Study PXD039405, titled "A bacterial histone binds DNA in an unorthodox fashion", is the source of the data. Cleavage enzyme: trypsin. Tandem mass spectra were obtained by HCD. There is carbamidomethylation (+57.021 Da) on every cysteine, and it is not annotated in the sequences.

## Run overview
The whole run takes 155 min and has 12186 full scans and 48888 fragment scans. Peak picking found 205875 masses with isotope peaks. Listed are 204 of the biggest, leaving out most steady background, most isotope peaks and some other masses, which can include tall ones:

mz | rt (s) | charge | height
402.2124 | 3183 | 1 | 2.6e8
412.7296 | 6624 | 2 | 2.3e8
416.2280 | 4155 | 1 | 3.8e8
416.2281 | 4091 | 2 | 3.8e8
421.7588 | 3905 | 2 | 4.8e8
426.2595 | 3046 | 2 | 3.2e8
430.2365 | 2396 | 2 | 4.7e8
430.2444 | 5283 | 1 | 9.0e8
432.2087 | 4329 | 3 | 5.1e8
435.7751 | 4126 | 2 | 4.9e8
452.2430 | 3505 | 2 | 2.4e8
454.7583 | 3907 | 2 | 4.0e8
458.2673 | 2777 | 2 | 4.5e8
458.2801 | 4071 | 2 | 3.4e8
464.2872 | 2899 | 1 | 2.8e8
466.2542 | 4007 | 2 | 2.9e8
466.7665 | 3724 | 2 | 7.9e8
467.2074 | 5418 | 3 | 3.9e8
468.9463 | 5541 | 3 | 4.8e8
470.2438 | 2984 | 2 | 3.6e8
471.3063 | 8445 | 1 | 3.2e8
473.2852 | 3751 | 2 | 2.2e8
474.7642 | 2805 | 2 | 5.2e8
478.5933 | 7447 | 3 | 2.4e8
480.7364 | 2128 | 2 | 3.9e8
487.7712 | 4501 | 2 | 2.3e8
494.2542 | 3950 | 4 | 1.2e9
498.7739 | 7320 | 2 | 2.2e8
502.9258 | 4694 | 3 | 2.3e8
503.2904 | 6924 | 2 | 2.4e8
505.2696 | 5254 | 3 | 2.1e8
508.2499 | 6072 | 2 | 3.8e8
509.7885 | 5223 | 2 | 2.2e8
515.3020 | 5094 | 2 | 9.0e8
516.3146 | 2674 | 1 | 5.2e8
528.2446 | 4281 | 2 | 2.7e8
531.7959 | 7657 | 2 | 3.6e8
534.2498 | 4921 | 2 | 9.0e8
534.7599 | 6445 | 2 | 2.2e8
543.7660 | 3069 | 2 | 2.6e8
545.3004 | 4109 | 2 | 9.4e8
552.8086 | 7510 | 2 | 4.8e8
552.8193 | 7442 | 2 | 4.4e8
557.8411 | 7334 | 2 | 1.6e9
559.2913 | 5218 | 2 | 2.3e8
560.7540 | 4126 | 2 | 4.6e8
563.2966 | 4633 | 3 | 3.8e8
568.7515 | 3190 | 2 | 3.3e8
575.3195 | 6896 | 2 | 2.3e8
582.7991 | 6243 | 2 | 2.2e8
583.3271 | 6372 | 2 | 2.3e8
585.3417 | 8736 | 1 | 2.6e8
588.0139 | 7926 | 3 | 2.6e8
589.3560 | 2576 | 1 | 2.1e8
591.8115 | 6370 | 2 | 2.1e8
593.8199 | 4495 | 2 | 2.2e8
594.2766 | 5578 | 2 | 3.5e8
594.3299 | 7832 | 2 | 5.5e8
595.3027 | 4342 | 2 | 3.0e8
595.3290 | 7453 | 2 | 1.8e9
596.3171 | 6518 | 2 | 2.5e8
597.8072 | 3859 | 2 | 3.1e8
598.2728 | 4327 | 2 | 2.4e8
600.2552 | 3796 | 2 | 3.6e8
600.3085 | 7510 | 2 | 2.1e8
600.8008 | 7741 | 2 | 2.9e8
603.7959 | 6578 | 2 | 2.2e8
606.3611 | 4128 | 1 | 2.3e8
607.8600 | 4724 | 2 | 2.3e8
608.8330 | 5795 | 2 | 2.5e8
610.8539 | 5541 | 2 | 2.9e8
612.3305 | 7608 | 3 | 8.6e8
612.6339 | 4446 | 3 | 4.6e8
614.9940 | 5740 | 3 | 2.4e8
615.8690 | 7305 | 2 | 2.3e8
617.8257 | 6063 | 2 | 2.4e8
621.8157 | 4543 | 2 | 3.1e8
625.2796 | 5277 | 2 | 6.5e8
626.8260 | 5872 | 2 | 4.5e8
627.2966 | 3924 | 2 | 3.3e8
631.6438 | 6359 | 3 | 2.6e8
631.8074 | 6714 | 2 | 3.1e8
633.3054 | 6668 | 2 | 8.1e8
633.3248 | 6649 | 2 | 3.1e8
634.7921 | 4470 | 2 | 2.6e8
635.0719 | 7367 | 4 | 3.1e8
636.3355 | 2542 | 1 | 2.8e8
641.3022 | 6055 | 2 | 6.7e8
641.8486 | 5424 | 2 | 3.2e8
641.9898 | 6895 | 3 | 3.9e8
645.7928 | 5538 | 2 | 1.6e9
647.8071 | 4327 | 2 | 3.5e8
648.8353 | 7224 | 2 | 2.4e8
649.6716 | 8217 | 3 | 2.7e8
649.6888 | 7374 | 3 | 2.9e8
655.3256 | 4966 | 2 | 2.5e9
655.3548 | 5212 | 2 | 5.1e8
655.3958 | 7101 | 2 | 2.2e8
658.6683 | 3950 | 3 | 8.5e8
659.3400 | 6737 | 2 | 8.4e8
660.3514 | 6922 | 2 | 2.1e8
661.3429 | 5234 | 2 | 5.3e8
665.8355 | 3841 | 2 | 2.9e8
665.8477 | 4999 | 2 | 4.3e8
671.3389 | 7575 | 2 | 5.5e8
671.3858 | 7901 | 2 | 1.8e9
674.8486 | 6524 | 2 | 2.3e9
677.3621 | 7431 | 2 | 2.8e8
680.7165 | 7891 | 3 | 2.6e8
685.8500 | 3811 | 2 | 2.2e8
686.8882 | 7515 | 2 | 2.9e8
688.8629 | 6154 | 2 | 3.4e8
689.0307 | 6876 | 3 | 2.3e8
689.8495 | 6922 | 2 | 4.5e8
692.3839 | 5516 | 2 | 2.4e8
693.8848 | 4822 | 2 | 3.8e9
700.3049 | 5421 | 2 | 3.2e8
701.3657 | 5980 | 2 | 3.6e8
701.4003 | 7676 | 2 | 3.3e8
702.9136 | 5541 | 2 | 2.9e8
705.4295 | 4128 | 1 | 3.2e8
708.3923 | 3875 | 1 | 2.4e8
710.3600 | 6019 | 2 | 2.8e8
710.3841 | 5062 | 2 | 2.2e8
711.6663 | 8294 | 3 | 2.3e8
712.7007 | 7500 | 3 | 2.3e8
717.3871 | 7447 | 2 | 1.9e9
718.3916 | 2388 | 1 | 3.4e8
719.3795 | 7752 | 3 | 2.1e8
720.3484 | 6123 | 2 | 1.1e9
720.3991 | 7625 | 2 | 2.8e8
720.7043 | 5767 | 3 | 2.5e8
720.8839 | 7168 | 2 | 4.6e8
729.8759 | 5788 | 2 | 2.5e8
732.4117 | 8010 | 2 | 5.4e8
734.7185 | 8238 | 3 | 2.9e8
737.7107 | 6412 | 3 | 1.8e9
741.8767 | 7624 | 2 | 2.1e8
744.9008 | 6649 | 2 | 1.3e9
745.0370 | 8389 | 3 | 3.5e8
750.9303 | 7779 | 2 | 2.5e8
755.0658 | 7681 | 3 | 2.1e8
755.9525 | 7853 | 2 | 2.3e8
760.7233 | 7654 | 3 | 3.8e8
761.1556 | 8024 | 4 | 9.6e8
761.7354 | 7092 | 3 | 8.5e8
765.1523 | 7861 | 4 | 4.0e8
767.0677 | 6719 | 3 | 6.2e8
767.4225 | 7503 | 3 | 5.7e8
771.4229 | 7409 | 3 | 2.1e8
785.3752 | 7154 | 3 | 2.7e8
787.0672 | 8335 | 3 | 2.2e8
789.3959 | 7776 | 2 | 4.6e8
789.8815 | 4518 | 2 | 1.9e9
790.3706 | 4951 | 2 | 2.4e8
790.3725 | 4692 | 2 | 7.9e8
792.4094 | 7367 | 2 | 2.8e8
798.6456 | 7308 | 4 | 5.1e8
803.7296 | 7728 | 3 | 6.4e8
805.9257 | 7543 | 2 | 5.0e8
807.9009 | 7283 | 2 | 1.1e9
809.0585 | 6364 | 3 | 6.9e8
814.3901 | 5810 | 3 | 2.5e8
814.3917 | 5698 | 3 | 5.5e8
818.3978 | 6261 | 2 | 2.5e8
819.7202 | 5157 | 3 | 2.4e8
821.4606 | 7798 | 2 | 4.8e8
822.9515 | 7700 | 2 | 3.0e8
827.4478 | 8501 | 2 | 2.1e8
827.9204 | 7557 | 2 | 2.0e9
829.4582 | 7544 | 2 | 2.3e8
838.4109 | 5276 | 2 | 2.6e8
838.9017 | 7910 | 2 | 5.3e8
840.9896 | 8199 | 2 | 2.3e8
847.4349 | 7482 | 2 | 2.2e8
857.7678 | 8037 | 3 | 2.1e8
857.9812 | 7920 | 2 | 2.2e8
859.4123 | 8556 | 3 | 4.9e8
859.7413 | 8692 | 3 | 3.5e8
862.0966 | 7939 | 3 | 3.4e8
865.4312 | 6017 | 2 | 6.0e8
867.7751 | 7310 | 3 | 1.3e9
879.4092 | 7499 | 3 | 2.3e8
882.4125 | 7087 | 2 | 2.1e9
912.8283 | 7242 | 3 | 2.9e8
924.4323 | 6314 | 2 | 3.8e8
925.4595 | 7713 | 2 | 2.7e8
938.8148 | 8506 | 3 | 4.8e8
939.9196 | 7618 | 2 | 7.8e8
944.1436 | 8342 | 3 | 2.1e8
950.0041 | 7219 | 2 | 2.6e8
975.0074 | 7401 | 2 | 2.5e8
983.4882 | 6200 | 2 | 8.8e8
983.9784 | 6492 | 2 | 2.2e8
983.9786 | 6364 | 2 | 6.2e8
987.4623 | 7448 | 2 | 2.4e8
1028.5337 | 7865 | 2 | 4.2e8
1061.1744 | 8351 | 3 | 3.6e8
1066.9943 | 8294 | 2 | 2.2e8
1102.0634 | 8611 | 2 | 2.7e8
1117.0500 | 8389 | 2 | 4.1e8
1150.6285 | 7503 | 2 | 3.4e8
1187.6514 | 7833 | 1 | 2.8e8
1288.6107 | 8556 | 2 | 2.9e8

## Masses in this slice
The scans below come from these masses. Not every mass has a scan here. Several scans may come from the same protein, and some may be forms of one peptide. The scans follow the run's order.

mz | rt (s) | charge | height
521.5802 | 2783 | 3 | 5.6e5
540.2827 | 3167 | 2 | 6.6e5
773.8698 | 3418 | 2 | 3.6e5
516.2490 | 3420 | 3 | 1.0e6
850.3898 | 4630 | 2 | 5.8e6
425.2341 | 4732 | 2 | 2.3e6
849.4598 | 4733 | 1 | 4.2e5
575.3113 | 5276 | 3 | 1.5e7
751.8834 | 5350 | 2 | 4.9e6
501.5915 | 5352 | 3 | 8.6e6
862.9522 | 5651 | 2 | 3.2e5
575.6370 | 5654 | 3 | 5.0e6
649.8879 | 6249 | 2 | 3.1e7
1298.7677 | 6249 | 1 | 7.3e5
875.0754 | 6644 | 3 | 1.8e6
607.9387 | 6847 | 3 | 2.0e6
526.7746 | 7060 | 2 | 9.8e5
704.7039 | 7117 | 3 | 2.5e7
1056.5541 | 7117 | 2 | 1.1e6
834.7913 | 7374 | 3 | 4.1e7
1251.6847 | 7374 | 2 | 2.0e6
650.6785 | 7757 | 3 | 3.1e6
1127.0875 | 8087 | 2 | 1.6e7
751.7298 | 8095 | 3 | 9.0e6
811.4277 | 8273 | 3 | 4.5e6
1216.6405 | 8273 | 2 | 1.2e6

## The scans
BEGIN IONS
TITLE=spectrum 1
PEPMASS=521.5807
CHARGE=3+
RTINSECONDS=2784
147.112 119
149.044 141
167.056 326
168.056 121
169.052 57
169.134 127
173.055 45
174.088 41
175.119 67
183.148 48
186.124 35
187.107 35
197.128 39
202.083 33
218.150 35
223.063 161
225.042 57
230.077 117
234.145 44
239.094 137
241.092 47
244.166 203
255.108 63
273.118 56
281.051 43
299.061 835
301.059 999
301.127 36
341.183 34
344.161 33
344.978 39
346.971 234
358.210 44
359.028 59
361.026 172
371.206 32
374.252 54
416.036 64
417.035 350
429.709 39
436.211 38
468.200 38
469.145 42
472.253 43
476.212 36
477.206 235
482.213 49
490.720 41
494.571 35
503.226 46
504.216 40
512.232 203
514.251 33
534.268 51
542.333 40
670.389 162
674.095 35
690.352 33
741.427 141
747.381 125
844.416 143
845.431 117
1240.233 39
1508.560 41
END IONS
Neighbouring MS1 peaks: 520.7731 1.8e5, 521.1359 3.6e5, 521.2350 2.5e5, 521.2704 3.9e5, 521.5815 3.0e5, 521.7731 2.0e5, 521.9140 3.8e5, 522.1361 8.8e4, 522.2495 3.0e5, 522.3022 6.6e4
Annotated peaks:
147.11: y1 +K
234.15: y2 +S
371.21: y3 +H
534.27: y4 +Y
690.35: y6 +GV
747.38: y7 +G
202.08: b2 +NS
429.71: y8-NH3(2+)
174.09: a2
Plausible peptides:
1. NSM[Oxidation]PLEQGGVYHSK [90%]
From: Putative phosphodiesterase/alkaline phosphatase D (phoD, Q6MK96)

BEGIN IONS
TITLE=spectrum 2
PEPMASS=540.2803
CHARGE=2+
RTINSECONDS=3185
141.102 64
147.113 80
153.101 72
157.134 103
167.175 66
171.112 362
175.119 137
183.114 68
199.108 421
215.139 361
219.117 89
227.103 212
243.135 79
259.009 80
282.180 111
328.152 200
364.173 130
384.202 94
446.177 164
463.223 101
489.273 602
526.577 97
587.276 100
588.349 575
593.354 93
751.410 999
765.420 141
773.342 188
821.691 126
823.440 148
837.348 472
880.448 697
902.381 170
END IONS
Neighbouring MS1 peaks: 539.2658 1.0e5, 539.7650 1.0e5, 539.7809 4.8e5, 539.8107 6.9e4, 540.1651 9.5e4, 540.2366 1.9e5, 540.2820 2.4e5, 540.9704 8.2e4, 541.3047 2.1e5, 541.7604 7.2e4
Annotated peaks:
175.12: y1 +R
489.27: y5
588.35: y6 +V
751.41: y7 +Y
880.45: y8 +E
199.11: b2 +TP
328.15: b3 +E
171.11: a2
227.10: internal PE
Plausible peptides:
1. TPEYVATAAR picked at isotope +1 [99%]
From: Putative collagenase (Bd0923, Q6MPD3)

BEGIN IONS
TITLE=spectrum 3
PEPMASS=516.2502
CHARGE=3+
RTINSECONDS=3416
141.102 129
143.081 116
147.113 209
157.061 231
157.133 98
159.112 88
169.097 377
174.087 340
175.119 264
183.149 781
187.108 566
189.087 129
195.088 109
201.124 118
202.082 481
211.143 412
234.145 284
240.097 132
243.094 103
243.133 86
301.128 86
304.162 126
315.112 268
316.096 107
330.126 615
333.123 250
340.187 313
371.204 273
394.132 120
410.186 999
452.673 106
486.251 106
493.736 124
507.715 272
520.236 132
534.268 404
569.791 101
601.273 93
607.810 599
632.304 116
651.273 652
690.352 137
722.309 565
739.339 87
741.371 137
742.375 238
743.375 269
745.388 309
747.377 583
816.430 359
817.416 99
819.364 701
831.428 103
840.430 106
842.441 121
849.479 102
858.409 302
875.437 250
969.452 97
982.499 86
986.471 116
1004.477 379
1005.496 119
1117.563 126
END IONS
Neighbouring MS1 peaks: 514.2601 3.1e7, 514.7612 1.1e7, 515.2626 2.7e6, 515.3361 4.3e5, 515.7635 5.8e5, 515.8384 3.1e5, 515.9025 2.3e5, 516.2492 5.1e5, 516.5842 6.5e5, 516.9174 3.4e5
Compared with scan 1, the neutral mass is about 15.99 Da lighter. Recurring here: scan 1's b2, y1, y2, y3, y4, y6 and y7.
Annotated peaks:
147.11: y1 +K
234.15: y2 +S
371.20: y3 +H
534.27: y4 +Y
690.35: y6 +GV
747.38: y7 +G
875.44: y8 +Q
1004.48: y9 +E
1117.56: y10 +L
607.81: y11(2+) +P
202.08: b2 +NS
333.12: b3 +M
858.41: y8-NH3
986.47: y9-H2O
493.74: y9-H2O(2+)
315.11: b3-H2O
316.10: b3-NH3
174.09: a2
340.19: internal PLE
Plausible peptides:
1. NSMPLEQGGVYHSK [99%]
From: Putative phosphodiesterase/alkaline phosphatase D (phoD, Q6MK96)
Probable second peptide in the scan: DVPAMSEER [z=2] - y1 175.12, y2 304.16, y4 520.24, y5 651.27, y6 722.31, y7 819.36

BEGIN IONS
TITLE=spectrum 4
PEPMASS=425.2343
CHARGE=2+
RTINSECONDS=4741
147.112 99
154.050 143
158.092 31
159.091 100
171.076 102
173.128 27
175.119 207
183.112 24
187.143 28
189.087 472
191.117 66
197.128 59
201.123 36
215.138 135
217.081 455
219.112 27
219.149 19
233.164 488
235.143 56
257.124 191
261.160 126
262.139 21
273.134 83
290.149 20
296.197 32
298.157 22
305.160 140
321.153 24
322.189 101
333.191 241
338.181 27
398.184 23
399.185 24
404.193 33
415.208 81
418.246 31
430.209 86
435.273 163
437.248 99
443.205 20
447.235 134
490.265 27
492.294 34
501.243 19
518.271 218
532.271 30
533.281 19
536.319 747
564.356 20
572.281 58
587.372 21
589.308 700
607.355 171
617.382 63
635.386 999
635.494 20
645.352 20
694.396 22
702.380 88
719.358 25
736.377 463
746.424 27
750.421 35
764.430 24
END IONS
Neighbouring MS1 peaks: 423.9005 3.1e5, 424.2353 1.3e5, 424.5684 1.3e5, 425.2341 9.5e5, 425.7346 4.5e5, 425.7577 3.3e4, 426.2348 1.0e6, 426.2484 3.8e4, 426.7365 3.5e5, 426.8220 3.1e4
Annotated peaks:
147.11: y1 +K
333.19: y2 +W
447.24: y3 +N
518.27: y4 +A
589.31: y5 +A
736.38: y6 +F
261.16: b2 +IF
430.21: y3-NH3
501.24: y4-NH3
572.28: y5-NH3
233.16: a2
257.12: internal AAN
290.15: internal FAA
404.19: internal FAAN
443.21: internal AANW
159.09: imm(W)
Plausible peptides:
1. IFAANWK [99%]
From: Triosephosphate isomerase (tpiA, Q6MP18)

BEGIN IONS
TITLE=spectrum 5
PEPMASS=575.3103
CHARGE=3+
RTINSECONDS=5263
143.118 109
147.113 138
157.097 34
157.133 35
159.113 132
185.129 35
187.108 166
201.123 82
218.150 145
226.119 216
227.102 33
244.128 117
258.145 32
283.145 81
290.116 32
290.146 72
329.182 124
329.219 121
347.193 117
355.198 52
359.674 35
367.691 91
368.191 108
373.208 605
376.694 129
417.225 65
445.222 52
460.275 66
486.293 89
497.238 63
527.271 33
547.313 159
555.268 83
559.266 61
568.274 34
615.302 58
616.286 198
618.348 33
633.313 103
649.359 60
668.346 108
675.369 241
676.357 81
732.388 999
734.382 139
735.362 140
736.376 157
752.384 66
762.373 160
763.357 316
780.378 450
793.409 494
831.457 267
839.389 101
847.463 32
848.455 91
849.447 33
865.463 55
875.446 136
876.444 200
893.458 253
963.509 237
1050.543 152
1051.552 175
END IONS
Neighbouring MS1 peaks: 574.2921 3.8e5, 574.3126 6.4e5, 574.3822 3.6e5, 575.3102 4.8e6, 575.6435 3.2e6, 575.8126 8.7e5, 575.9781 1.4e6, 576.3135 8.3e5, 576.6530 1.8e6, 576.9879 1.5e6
Annotated peaks:
147.11: y1 +K
218.15: y2 +A
347.19: y3 +E
460.28: y4 +L
547.31: y5 +S
618.35: y6 +A
675.37: y7 +G
732.39: y8 +G
831.46: y9 +V
226.12: b2 +QP
633.31: b6
780.38: b7 +F
893.46: b8 +L
201.12: y2-NH3
329.18: y3-H2O
445.22: b4-NH3
559.27: b5-NH3
615.30: b6-H2O
616.29: b6-NH3
762.37: b7-H2O
763.36: b7-NH3
875.45: b8-H2O
876.44: b8-NH3
752.38: a7
865.46: a8
157.10: internal VG
Plausible peptides:
1. QPHVNGFLVGGASLEAK [99%]
From: Triosephosphate isomerase (tpiA, Q6MP18)

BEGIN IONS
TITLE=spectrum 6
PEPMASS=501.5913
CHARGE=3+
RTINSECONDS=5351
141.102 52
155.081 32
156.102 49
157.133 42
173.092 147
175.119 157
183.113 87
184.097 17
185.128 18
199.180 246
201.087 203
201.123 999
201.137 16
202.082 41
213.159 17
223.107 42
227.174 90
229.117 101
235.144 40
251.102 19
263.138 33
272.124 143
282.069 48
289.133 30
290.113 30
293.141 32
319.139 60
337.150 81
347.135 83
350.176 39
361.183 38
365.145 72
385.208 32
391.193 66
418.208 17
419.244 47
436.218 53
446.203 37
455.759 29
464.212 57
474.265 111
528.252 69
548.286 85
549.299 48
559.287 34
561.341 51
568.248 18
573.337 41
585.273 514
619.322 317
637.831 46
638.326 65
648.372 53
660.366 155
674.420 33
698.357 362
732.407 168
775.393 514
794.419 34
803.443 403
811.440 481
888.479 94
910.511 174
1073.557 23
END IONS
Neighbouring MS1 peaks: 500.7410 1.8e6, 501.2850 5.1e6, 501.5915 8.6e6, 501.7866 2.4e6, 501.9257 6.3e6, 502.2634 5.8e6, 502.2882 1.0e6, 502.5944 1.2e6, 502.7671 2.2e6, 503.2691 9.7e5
Annotated peaks:
175.12: y1 +R
391.19: y3 +SE
528.25: y4 +H
585.27: y5 +G
293.14: y5(2+)
698.36: y6 +I
811.44: y7 +L
910.51: y8 +V
455.76: y8(2+)
637.83: y12(2+)
229.12: b2 +DL
568.25: y5-NH3
794.42: y7-NH3
201.12: a2
202.08: internal GGS
213.16: internal VL
223.11: internal SY-CO
235.14: internal YV-CO
251.10: internal SY
263.14: internal YV
365.15: internal GGSY
Plausible peptides:
1. DLGGSYVLIGHSER [99%]
From: Triosephosphate isomerase (tpiA, Q6MP18)
Probable second peptide in the scan: LLDSVIADR [z=2] - b2 227.17, y3 361.18, y4 474.27, y5 573.34, y6 660.37, y7 775.39, y8 888.48

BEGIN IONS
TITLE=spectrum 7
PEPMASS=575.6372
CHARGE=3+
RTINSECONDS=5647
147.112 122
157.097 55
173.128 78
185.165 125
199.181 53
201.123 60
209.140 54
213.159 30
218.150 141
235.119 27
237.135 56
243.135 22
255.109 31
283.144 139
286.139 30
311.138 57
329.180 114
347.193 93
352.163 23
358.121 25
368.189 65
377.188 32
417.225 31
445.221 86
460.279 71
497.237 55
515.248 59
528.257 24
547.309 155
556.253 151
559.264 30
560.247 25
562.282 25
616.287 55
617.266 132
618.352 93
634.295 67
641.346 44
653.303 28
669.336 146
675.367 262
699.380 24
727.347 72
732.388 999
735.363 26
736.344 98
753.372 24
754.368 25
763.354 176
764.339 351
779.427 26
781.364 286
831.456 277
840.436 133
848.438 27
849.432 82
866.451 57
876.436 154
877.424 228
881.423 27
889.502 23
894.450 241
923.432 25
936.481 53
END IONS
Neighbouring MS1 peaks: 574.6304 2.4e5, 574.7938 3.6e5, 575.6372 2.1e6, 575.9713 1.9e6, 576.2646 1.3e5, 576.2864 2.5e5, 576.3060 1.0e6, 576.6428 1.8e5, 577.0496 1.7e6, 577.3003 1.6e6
Against scan 5, this peptide measures about 0.98 Da heavier. Recurring here: scan 5's y2, y3, y4, y5, y6, y7, y8 and y9. Shifted by that mass: that scan's b6 to 634.30, b7 to 781.36, b8 to 894.45.
Annotated peaks:
147.11: y1 +K
218.15: y2 +A
347.19: y3 +E
460.28: y4 +L
547.31: y5 +S
618.35: y6 +A
675.37: y7 +G
732.39: y8 +G
831.46: y9 +V
634.30: b6
781.36: b7 +F
894.45: b8 +L
201.12: y2-NH3
329.18: y3-H2O
445.22: b4-NH3
559.26: b5-H2O
560.25: b5-NH3
616.29: b6-H2O
617.27: b6-NH3
763.35: b7-H2O
764.34: b7-NH3
876.44: b8-H2O
877.42: b8-NH3
753.37: a7
866.45: a8
157.10: internal VG
185.17: internal LV-CO
209.14: internal HV-CO
213.16: internal LV
235.12: internal PH
237.14: internal HV
243.14: internal LE
352.16: internal HVN[Deamidated]
653.30: internal PHVN[Deamidated]GF
Plausible peptides:
1. QPHVN[Deamidated]GFLVGGASLEAK [95%]
From: Triosephosphate isomerase (tpiA, Q6MP18)

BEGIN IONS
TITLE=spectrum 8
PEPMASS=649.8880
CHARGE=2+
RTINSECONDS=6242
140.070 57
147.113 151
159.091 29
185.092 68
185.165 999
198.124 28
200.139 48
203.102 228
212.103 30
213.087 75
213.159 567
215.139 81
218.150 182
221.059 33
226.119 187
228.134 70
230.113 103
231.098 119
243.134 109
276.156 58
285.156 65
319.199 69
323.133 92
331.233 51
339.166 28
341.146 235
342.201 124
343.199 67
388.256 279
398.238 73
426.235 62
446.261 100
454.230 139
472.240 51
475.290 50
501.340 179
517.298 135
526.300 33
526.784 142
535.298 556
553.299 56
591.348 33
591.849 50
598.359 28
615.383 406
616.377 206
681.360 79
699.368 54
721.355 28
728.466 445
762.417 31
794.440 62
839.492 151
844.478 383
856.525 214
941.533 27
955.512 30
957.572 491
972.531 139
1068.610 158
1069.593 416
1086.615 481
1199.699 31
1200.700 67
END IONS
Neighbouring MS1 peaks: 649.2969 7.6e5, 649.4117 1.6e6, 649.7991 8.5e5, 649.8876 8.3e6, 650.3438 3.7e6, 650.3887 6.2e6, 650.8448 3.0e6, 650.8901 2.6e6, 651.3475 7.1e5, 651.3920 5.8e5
Annotated peaks:
147.11: y1 +K
218.15: y2 +A
331.23: y3 +L
388.26: y4 +G
501.34: y5 +L
615.38: y6 +N
728.47: y7 +L
856.53: y8 +Q
957.57: y9 +T
1086.62: y10 +E
1199.70: y11 +L
213.16: b2 +VL
342.20: b3 +E
200.14: y2-H2O
598.36: y6-NH3
839.49: y8-NH3
1068.61: y10-H2O
1069.59: y10-NH3
535.30: y10-NH3(2+)
591.35: y11-H2O(2+)
553.30: b5-H2O
185.17: a2
212.10: internal TQ-H2O
215.14: internal LE-CO
228.13: internal LN
230.11: internal TQ
243.13: internal LE
285.16: internal NLG
343.20: internal TQL
398.24: internal LNLG
472.24: internal LETQ
Plausible peptides:
1. VLETQLNLGLAK [99%]
From: Triosephosphate isomerase (tpiA, Q6MP18)
Probable second peptide in the scan: TEPQDIVAGLEK [z=2] - b2 231.10, y2 276.16, y4 446.26, y5 517.30, y8 844.48, y9 972.53

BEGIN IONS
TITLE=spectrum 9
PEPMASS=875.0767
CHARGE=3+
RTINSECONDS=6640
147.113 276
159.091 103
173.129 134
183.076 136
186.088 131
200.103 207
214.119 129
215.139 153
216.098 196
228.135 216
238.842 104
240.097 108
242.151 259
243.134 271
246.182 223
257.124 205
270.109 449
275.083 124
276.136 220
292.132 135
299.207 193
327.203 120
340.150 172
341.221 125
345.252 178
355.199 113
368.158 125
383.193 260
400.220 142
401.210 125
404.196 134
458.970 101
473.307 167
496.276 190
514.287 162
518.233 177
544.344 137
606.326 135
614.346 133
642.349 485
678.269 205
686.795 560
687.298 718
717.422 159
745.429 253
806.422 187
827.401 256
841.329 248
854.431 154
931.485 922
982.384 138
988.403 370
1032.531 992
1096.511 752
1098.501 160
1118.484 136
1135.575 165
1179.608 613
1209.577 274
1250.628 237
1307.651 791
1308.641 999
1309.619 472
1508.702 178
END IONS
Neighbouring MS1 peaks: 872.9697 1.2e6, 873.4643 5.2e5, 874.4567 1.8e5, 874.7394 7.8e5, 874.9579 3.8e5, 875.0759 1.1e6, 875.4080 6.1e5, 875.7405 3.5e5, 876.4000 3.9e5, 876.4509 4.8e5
Annotated peaks:
147.11: y1 +K
246.18: y2 +V
345.25: y3 +V
173.13: y3(2+)
473.31: y4 +Q
544.34: y5 +A
745.43: y7 +NS
931.49: y9 +GE
1032.53: y10 +T
1179.61: y11 +F
1250.63: y12 +A
1307.65: y13 +G
1209.58: y22(2+)
276.14: b3 +FGA
404.20: b4 +Q
518.23: b5 +N
678.27: b6 +C
841.33: b7 +Y
988.40: b8 +F
614.35: y6-NH3
257.12: internal GAQ
327.20: internal QVV
Plausible peptides:
1. FGAQNCYFQAQGAFTGENSAQVVK picked at isotope +1 [99%]
From: Triosephosphate isomerase (tpiA, Q6MP18)

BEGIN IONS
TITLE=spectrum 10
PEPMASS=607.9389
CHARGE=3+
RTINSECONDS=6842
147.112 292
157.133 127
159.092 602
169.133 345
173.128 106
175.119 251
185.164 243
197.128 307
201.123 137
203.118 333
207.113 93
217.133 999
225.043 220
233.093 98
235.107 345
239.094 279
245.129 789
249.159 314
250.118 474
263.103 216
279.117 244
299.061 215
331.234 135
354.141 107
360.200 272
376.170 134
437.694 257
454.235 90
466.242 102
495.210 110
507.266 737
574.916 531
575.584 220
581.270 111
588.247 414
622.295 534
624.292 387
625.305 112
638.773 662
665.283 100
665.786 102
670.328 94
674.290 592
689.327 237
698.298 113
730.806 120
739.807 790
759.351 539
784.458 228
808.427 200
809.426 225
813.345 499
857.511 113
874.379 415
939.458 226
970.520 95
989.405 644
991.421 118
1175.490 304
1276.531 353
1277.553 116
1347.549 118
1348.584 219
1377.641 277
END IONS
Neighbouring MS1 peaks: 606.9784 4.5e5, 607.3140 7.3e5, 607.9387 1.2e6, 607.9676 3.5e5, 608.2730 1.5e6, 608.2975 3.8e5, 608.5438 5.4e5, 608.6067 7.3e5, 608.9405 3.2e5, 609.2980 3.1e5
Annotated peaks:
175.12: y1 +R
360.20: y3 +GQ
507.27: y4 +F
622.30: y5 +D
759.35: y6 +H
874.38: y7 +D
437.69: y7(2+)
989.41: y8 +D
495.21: y8(2+)
1175.49: y9 +W
588.25: y9(2+)
1276.53: y10 +T
638.77: y10(2+)
674.29: y11(2+) +A
739.81: y12(2+) +M
813.35: y13(2+) +F
574.92: y14(3+) +P
197.13: b2 +VP
665.28: y11-H2O(2+)
730.81: y12-H2O(2+)
169.13: a2
217.13: internal PF-CO
235.11: internal DF-CO
245.13: internal PF
263.10: internal DF
279.12: internal FM
376.17: internal PFM
159.09: imm(W)
665.79: y11-H2O(2+)+i
Plausible peptides:
1. VPFMATWDDHDFGQR [99%]
From: Putative phosphodiesterase/alkaline phosphatase D (phoD, Q6MK96)

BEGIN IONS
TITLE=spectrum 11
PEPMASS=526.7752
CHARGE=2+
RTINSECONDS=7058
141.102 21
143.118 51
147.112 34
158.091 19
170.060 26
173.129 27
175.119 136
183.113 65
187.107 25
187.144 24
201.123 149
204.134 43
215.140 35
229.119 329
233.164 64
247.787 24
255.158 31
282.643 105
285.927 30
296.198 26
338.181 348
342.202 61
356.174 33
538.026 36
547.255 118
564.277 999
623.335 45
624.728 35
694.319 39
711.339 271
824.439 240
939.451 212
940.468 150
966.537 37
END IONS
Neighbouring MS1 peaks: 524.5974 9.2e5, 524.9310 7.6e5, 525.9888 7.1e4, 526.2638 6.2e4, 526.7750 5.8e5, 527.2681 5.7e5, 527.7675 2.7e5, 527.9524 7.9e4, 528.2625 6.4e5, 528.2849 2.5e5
Annotated peaks:
175.12: y1 +R
338.18: y2 +Y
564.28: y4 +PE
282.64: y4(2+)
711.34: y5 +F
356.17: y5(2+)
824.44: y6 +L
939.45: y7 +D
229.12: b2 +LD
342.20: b3 +L
158.09: y1-NH3
547.26: y4-NH3
694.32: y5-NH3
201.12: a2
Plausible peptides:
1. LDLFPEYR [99%]
From: Putative phosphodiesterase/alkaline phosphatase D (phoD, Q6MK96)

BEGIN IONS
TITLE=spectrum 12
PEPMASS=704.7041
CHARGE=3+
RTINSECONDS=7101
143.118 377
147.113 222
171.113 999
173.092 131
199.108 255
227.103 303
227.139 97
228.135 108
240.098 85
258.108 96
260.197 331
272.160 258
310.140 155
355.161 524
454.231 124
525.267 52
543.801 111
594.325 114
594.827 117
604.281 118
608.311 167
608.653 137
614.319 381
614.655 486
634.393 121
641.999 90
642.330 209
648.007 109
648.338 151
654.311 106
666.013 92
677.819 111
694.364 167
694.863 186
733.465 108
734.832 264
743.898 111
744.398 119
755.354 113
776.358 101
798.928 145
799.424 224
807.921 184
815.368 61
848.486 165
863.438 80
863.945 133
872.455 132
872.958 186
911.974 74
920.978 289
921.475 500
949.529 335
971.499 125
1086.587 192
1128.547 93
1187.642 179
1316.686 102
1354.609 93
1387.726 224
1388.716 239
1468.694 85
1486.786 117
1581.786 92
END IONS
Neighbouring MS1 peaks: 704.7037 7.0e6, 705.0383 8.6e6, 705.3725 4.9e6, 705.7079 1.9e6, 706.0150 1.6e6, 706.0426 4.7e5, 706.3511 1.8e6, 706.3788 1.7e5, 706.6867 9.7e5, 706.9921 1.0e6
Annotated peaks:
147.11: y1 +K
260.20: y2 +L
634.39: y5 +FNI
733.47: y6 +V
848.49: y7 +D
949.53: y8 +T
1086.59: y9 +H
543.80: y9(2+)
1187.64: y10 +T
594.33: y10(2+)
1316.69: y11 +E
1387.73: y12 +A
694.36: y12(2+)
1486.79: y13 +V
743.90: y13(2+)
807.92: y14(2+) +Q
872.46: y15(2+) +E
920.98: y16(2+) +P
614.32: y16(3+)
971.50: y17(2+) +T
648.01: y17(3+)
171.11: b2 +VA
272.16: b3 +T
798.93: y14-H2O(2+)
863.44: y15-H2O(2+)
911.97: y16-H2O(2+)
143.12: a2
173.09: internal AT
199.11: internal TP
227.10: internal PE
228.14: internal QV
240.10: internal EQ-H2O
258.11: internal EQ
355.16: internal PEQ
454.23: internal PEQV
525.27: internal PEQVA
654.31: internal PEQVAE
594.83: y10(2+)+i
614.66: y16(3+)+i
648.34: y17(3+)+i
694.86: y12(2+)+i
744.40: y13(2+)+i
799.42: y14-H2O(2+)+i
863.95: y15-H2O(2+)+i
872.96: y15(2+)+i
921.48: y16(2+)+i
Plausible peptides:
1. VATPEQVAETHTDVFNILK [99%]
From: Triosephosphate isomerase (tpiA, Q6MP18)

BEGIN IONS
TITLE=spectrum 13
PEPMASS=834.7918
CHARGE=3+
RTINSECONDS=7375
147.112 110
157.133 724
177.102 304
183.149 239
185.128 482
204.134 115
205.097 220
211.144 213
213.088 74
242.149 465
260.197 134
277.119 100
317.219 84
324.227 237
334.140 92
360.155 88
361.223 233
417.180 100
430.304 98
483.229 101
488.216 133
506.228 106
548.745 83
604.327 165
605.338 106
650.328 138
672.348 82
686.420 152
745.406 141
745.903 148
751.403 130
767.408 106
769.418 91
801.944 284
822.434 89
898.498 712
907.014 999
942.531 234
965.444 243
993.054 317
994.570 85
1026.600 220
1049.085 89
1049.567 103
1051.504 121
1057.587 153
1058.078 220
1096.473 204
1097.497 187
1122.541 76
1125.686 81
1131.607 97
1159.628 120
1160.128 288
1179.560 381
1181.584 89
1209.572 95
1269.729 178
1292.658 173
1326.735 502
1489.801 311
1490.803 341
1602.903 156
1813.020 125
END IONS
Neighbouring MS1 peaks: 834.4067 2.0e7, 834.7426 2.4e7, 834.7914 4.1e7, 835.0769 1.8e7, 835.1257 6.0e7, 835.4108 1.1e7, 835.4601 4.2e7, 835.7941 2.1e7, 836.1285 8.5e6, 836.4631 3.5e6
Annotated peaks:
147.11: y1 +K
260.20: y2 +I
430.30: y4 +GL
686.42: y7 +NAA
898.50: y9 +PD
1026.60: y10 +K
1326.74: y14
1489.80: y15 +Y
745.41: y15(2+)
801.94: y16(2+) +L
1813.02: y18 +PI
907.01: y18(2+)
942.53: y19(2+) +A
993.05: y20(2+) +T
1057.59: y21(2+) +E
1159.63: y23(2+) +GF
185.13: b2 +AL
242.15: b3 +G
157.13: a2
177.10: internal GF-CO
183.15: internal PI-CO
205.10: internal GF
211.14: internal PI
213.09: internal PD
277.12: internal FE
324.23: internal PIL
334.14: internal GFE
745.90: y15(2+)+i
1160.13: y23(2+)+i
1490.80: y15+i
Plausible peptides:
1. ALGFETAPILYGGSVKPDNAAGLIK [99%]
From: Triosephosphate isomerase (tpiA, Q6MP18)
Probable second peptide in the scan: GHLDNISNNMLLGADNAFTGEIGK [z=3] - y2 204.13, y3 317.22, y6 604.33, b6 650.33, y7 751.40, y8 822.43, b9 965.44, y10 1051.50, y11 1122.54, y12 1179.56, b11 1209.57

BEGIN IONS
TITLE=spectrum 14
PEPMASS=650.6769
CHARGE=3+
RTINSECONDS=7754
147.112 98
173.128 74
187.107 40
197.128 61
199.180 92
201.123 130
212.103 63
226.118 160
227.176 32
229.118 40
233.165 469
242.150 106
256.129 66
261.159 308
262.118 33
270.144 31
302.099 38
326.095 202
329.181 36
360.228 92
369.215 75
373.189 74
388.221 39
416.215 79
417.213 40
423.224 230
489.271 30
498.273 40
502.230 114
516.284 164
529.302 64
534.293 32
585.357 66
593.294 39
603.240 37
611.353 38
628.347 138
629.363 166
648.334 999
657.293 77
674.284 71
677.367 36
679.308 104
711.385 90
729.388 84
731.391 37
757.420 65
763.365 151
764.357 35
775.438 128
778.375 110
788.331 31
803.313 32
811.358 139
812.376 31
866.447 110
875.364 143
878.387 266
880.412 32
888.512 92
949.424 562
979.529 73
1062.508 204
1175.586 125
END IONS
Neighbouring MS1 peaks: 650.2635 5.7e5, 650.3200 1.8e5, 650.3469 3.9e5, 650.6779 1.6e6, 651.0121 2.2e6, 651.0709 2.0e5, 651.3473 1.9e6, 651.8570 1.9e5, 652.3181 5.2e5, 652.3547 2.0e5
Annotated peaks:
147.11: y1 +K
423.22: y3 +FE
648.33: y5 +PQ
763.37: y6 +D
878.39: y7 +D
949.42: y8 +A
1062.51: y9 +I
1175.59: y10 +L
261.16: b2 +FI
360.23: b3 +V
534.29: b5 +SS
775.44: b7 +IQ
888.51: b8 +L
516.28: b5-H2O
629.36: b6-H2O
757.42: b7-H2O
233.17: a2
173.13: internal SI-CO
187.11: internal VS
199.18: internal LI-CO
201.12: internal SI
226.12: internal PQ
227.18: internal LI
242.15: internal IQ
302.10: internal ADD
329.18: internal SIQ
373.19: internal PQF
416.22: internal SSIQ
502.23: internal PQFE
Plausible peptides:
1. FIVSSIQLIADDPQFEK [99%]
From: Putative phosphodiesterase/alkaline phosphatase D (phoD, Q6MK96)

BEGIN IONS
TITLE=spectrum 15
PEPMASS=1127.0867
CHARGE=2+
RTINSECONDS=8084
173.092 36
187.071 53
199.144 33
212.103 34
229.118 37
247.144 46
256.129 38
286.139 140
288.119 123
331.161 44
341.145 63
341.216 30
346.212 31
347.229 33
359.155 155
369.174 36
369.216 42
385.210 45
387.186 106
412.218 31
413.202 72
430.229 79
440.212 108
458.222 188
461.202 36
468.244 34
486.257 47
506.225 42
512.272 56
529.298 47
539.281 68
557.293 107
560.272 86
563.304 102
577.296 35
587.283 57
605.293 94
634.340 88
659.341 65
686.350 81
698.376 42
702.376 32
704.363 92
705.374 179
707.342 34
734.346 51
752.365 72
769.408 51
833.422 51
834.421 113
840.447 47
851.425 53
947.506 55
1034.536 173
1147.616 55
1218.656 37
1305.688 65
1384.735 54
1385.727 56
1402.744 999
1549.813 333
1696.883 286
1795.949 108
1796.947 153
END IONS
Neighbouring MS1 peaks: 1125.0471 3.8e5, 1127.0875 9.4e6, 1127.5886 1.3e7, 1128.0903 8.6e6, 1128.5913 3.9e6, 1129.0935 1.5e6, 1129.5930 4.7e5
Annotated peaks:
347.23: y3 +SLK
563.30: y5 +SE
634.34: y6 +A
705.37: y7 +A
834.42: y8 +E
947.51: y9 +L
1034.54: y10 +S
1147.62: y11 +I
1218.66: y12 +A
1305.69: y13 +S
1402.74: y14 +P
1549.81: y15 +F
1696.88: y16 +F
1795.95: y17 +V
173.09: b2 +AT
359.16: b4 +GE
458.22: b5 +V
557.29: b6 +V
704.36: b7 +F
851.43: b8 +F
1384.74: y14-H2O
1385.73: y14-NH3
212.10: b3-H2O
341.15: b4-H2O
440.21: b5-H2O
539.28: b6-H2O
686.35: b7-H2O
833.42: b8-H2O
331.16: a4
430.23: a5
529.30: a6
187.07: internal GE
199.14: internal VV
229.12: internal EV
247.14: internal VF
256.13: internal PSA
286.14: internal GEV
288.12: internal TGE
346.21: internal VVF
369.22: internal PSAI
385.21: internal GEVV
387.19: internal TGEV
1796.95: y17+i
Plausible peptides:
1. ATGEVVFFPSAISLEAASESLK [99%]
From: Triosephosphate isomerase (tpiA, Q6MP18)

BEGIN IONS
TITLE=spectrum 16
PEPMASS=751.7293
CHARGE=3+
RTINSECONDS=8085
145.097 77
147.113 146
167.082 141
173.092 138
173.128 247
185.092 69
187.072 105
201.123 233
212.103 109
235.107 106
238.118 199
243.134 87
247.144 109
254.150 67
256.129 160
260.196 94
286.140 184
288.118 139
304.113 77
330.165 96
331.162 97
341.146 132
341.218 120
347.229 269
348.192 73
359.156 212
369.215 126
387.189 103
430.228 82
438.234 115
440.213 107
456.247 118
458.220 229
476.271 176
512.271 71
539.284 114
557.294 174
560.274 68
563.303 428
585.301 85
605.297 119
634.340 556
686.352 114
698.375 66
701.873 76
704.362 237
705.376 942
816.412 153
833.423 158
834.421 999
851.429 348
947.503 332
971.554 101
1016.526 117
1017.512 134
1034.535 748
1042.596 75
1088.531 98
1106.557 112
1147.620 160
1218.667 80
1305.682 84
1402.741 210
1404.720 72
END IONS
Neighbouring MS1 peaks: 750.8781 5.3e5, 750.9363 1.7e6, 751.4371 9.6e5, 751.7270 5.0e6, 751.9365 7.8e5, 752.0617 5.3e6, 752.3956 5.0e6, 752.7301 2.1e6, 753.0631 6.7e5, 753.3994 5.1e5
Same neutral mass as scan 15, at another charge and at about the same time. Recurring here: that scan's y7, y8, y9, y10, y11, y12, y13 and y14.
Annotated peaks:
147.11: y1 +K
260.20: y2 +L
347.23: y3 +S
476.27: y4 +E
563.30: y5 +S
634.34: y6 +A
705.38: y7 +A
834.42: y8 +E
947.50: y9 +L
1034.54: y10 +S
1147.62: y11 +I
1218.67: y12 +A
1305.68: y13 +S
1402.74: y14 +P
701.87: y14(2+)
173.09: b2 +AT
359.16: b4 +GE
458.22: b5 +V
557.29: b6 +V
704.36: b7 +F
851.43: b8 +F
1106.56: b11 +PSA
816.41: y8-H2O
1016.53: y10-H2O
212.10: b3-H2O
341.15: b4-H2O
440.21: b5-H2O
539.28: b6-H2O
686.35: b7-H2O
833.42: b8-H2O
1017.51: b10-H2O
1088.53: b11-H2O
145.10: a2
331.16: a4
430.23: a5
167.08: internal PS-H2O
173.13: internal IS-CO
185.09: internal PS
187.07: internal GE
201.12: internal IS
238.12: internal PSA-H2O
243.13: internal LE
247.14: internal VF
256.13: internal PSA
286.14: internal GEV
288.12: internal TGE
304.11: internal SES
330.17: internal SLE
369.22: internal PSAI
387.19: internal TGEV
456.25: internal PSAIS
Plausible peptides:
1. ATGEVVFFPSAISLEAASESLK [99%]
From: Triosephosphate isomerase (tpiA, Q6MP18)

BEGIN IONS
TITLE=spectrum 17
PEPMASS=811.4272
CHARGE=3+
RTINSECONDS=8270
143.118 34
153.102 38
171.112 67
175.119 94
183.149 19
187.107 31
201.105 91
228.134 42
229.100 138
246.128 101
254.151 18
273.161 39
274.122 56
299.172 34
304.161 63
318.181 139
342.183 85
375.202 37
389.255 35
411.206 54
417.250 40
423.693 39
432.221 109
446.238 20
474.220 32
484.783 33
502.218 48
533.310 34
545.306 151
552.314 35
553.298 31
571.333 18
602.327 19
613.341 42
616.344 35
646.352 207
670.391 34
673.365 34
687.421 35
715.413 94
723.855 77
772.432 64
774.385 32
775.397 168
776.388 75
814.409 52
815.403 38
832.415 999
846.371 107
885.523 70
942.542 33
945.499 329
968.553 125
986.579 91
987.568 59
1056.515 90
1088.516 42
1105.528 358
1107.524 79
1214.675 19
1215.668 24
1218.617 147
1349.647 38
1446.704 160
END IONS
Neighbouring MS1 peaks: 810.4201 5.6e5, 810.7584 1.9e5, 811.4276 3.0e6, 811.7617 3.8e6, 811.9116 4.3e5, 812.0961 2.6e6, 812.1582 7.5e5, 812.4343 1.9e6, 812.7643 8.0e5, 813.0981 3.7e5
Annotated peaks:
175.12: y1 +R
304.16: y2 +E
432.22: y3 +Q
273.16: y4(2+) +L
646.35: y5 +T
775.40: y6 +E
832.42: y7 +G
945.50: y8 +I
1105.53: y9 +C
1218.62: y10 +L
1349.65: y11 +M
1446.70: y12 +P
723.86: y12(2+)
774.39: y13(2+) +T
171.11: b2 +VA
318.18: b3 +F
417.25: b4 +V
545.31: b5 +Q
602.33: b6 +G
715.41: b7 +L
772.43: b8 +G
885.52: b9 +L
986.58: b10 +T
1214.68: b12 +PM
814.41: y7-H2O
815.40: y7-NH3
1088.52: y9-NH3
153.10: b2-H2O
968.55: b10-H2O
143.12: a2
389.26: a4
687.42: a7
201.11: internal PM-CO
228.13: internal VQ
229.10: internal PM
246.13: internal LC-CO
274.12: internal LC
299.17: internal QGL
342.18: internal PML
375.20: internal FVQ
446.24: internal AFVQ
502.22: internal PMLC
1215.67: b12+i
Plausible peptides:
1. VAFVQGLGLTPMLCIGETLQER [99%]
From: Triosephosphate isomerase (tpiA, Q6MP18)

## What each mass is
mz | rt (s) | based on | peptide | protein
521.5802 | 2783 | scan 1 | NSM[Oxidation]PLEQGGVYHSK | phoD
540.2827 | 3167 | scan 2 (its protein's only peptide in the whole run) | TPEYVATAAR picked at isotope +1 | Putative collagenase (Q6MPD3) (rests on one peptide)
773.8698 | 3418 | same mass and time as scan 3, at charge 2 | NSMPLEQGGVYHSK | phoD
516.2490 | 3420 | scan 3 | NSMPLEQGGVYHSK | phoD
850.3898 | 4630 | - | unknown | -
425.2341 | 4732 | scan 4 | IFAANWK | tpiA
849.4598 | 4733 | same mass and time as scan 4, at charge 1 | IFAANWK | tpiA
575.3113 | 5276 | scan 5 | QPHVNGFLVGGASLEAK | tpiA
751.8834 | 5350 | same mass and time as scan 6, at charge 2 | DLGGSYVLIGHSER | tpiA
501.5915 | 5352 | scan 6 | DLGGSYVLIGHSER | tpiA
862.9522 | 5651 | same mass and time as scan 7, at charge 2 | QPHVN[Deamidated]GFLVGGASLEAK | tpiA
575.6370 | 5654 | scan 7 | QPHVN[Deamidated]GFLVGGASLEAK | tpiA
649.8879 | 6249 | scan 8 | VLETQLNLGLAK | tpiA
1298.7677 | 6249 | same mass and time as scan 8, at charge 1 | VLETQLNLGLAK | tpiA
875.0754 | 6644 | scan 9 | FGAQNCYFQAQGAFTGENSAQVVK picked at isotope +1 | tpiA
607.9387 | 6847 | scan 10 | VPFMATWDDHDFGQR | phoD
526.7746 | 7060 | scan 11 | LDLFPEYR | phoD
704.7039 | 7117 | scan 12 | VATPEQVAETHTDVFNILK | tpiA
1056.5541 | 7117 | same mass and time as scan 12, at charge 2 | VATPEQVAETHTDVFNILK | tpiA
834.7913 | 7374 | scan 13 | ALGFETAPILYGGSVKPDNAAGLIK | tpiA
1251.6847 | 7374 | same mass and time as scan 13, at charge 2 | ALGFETAPILYGGSVKPDNAAGLIK | tpiA
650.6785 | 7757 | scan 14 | FIVSSIQLIADDPQFEK | phoD
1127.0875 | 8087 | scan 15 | ATGEVVFFPSAISLEAASESLK | tpiA
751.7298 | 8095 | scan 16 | ATGEVVFFPSAISLEAASESLK | tpiA
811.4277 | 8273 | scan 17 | VAFVQGLGLTPMLCIGETLQER | tpiA
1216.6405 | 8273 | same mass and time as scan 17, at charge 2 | VAFVQGLGLTPMLCIGETLQER | tpiA

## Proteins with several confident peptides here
- Scans 1, 3, 10, 11 and 14: 4 peptides of Putative phosphodiesterase/alkaline phosphatase D (phoD, Q6MK96). These scans cover residues 100-107, 113-127, 152-165 and 230-246 of its 355 residues.
- Scans 4, 5, 6, 7, 8, 9, 12, 13, 15, 16 and 17: 9 peptides of Triosephosphate isomerase (tpiA, Q6MP18). These scans cover residues 4-10, 32-53, 59-96, 111-132, 140-151 and 173-233 of its 241 residues.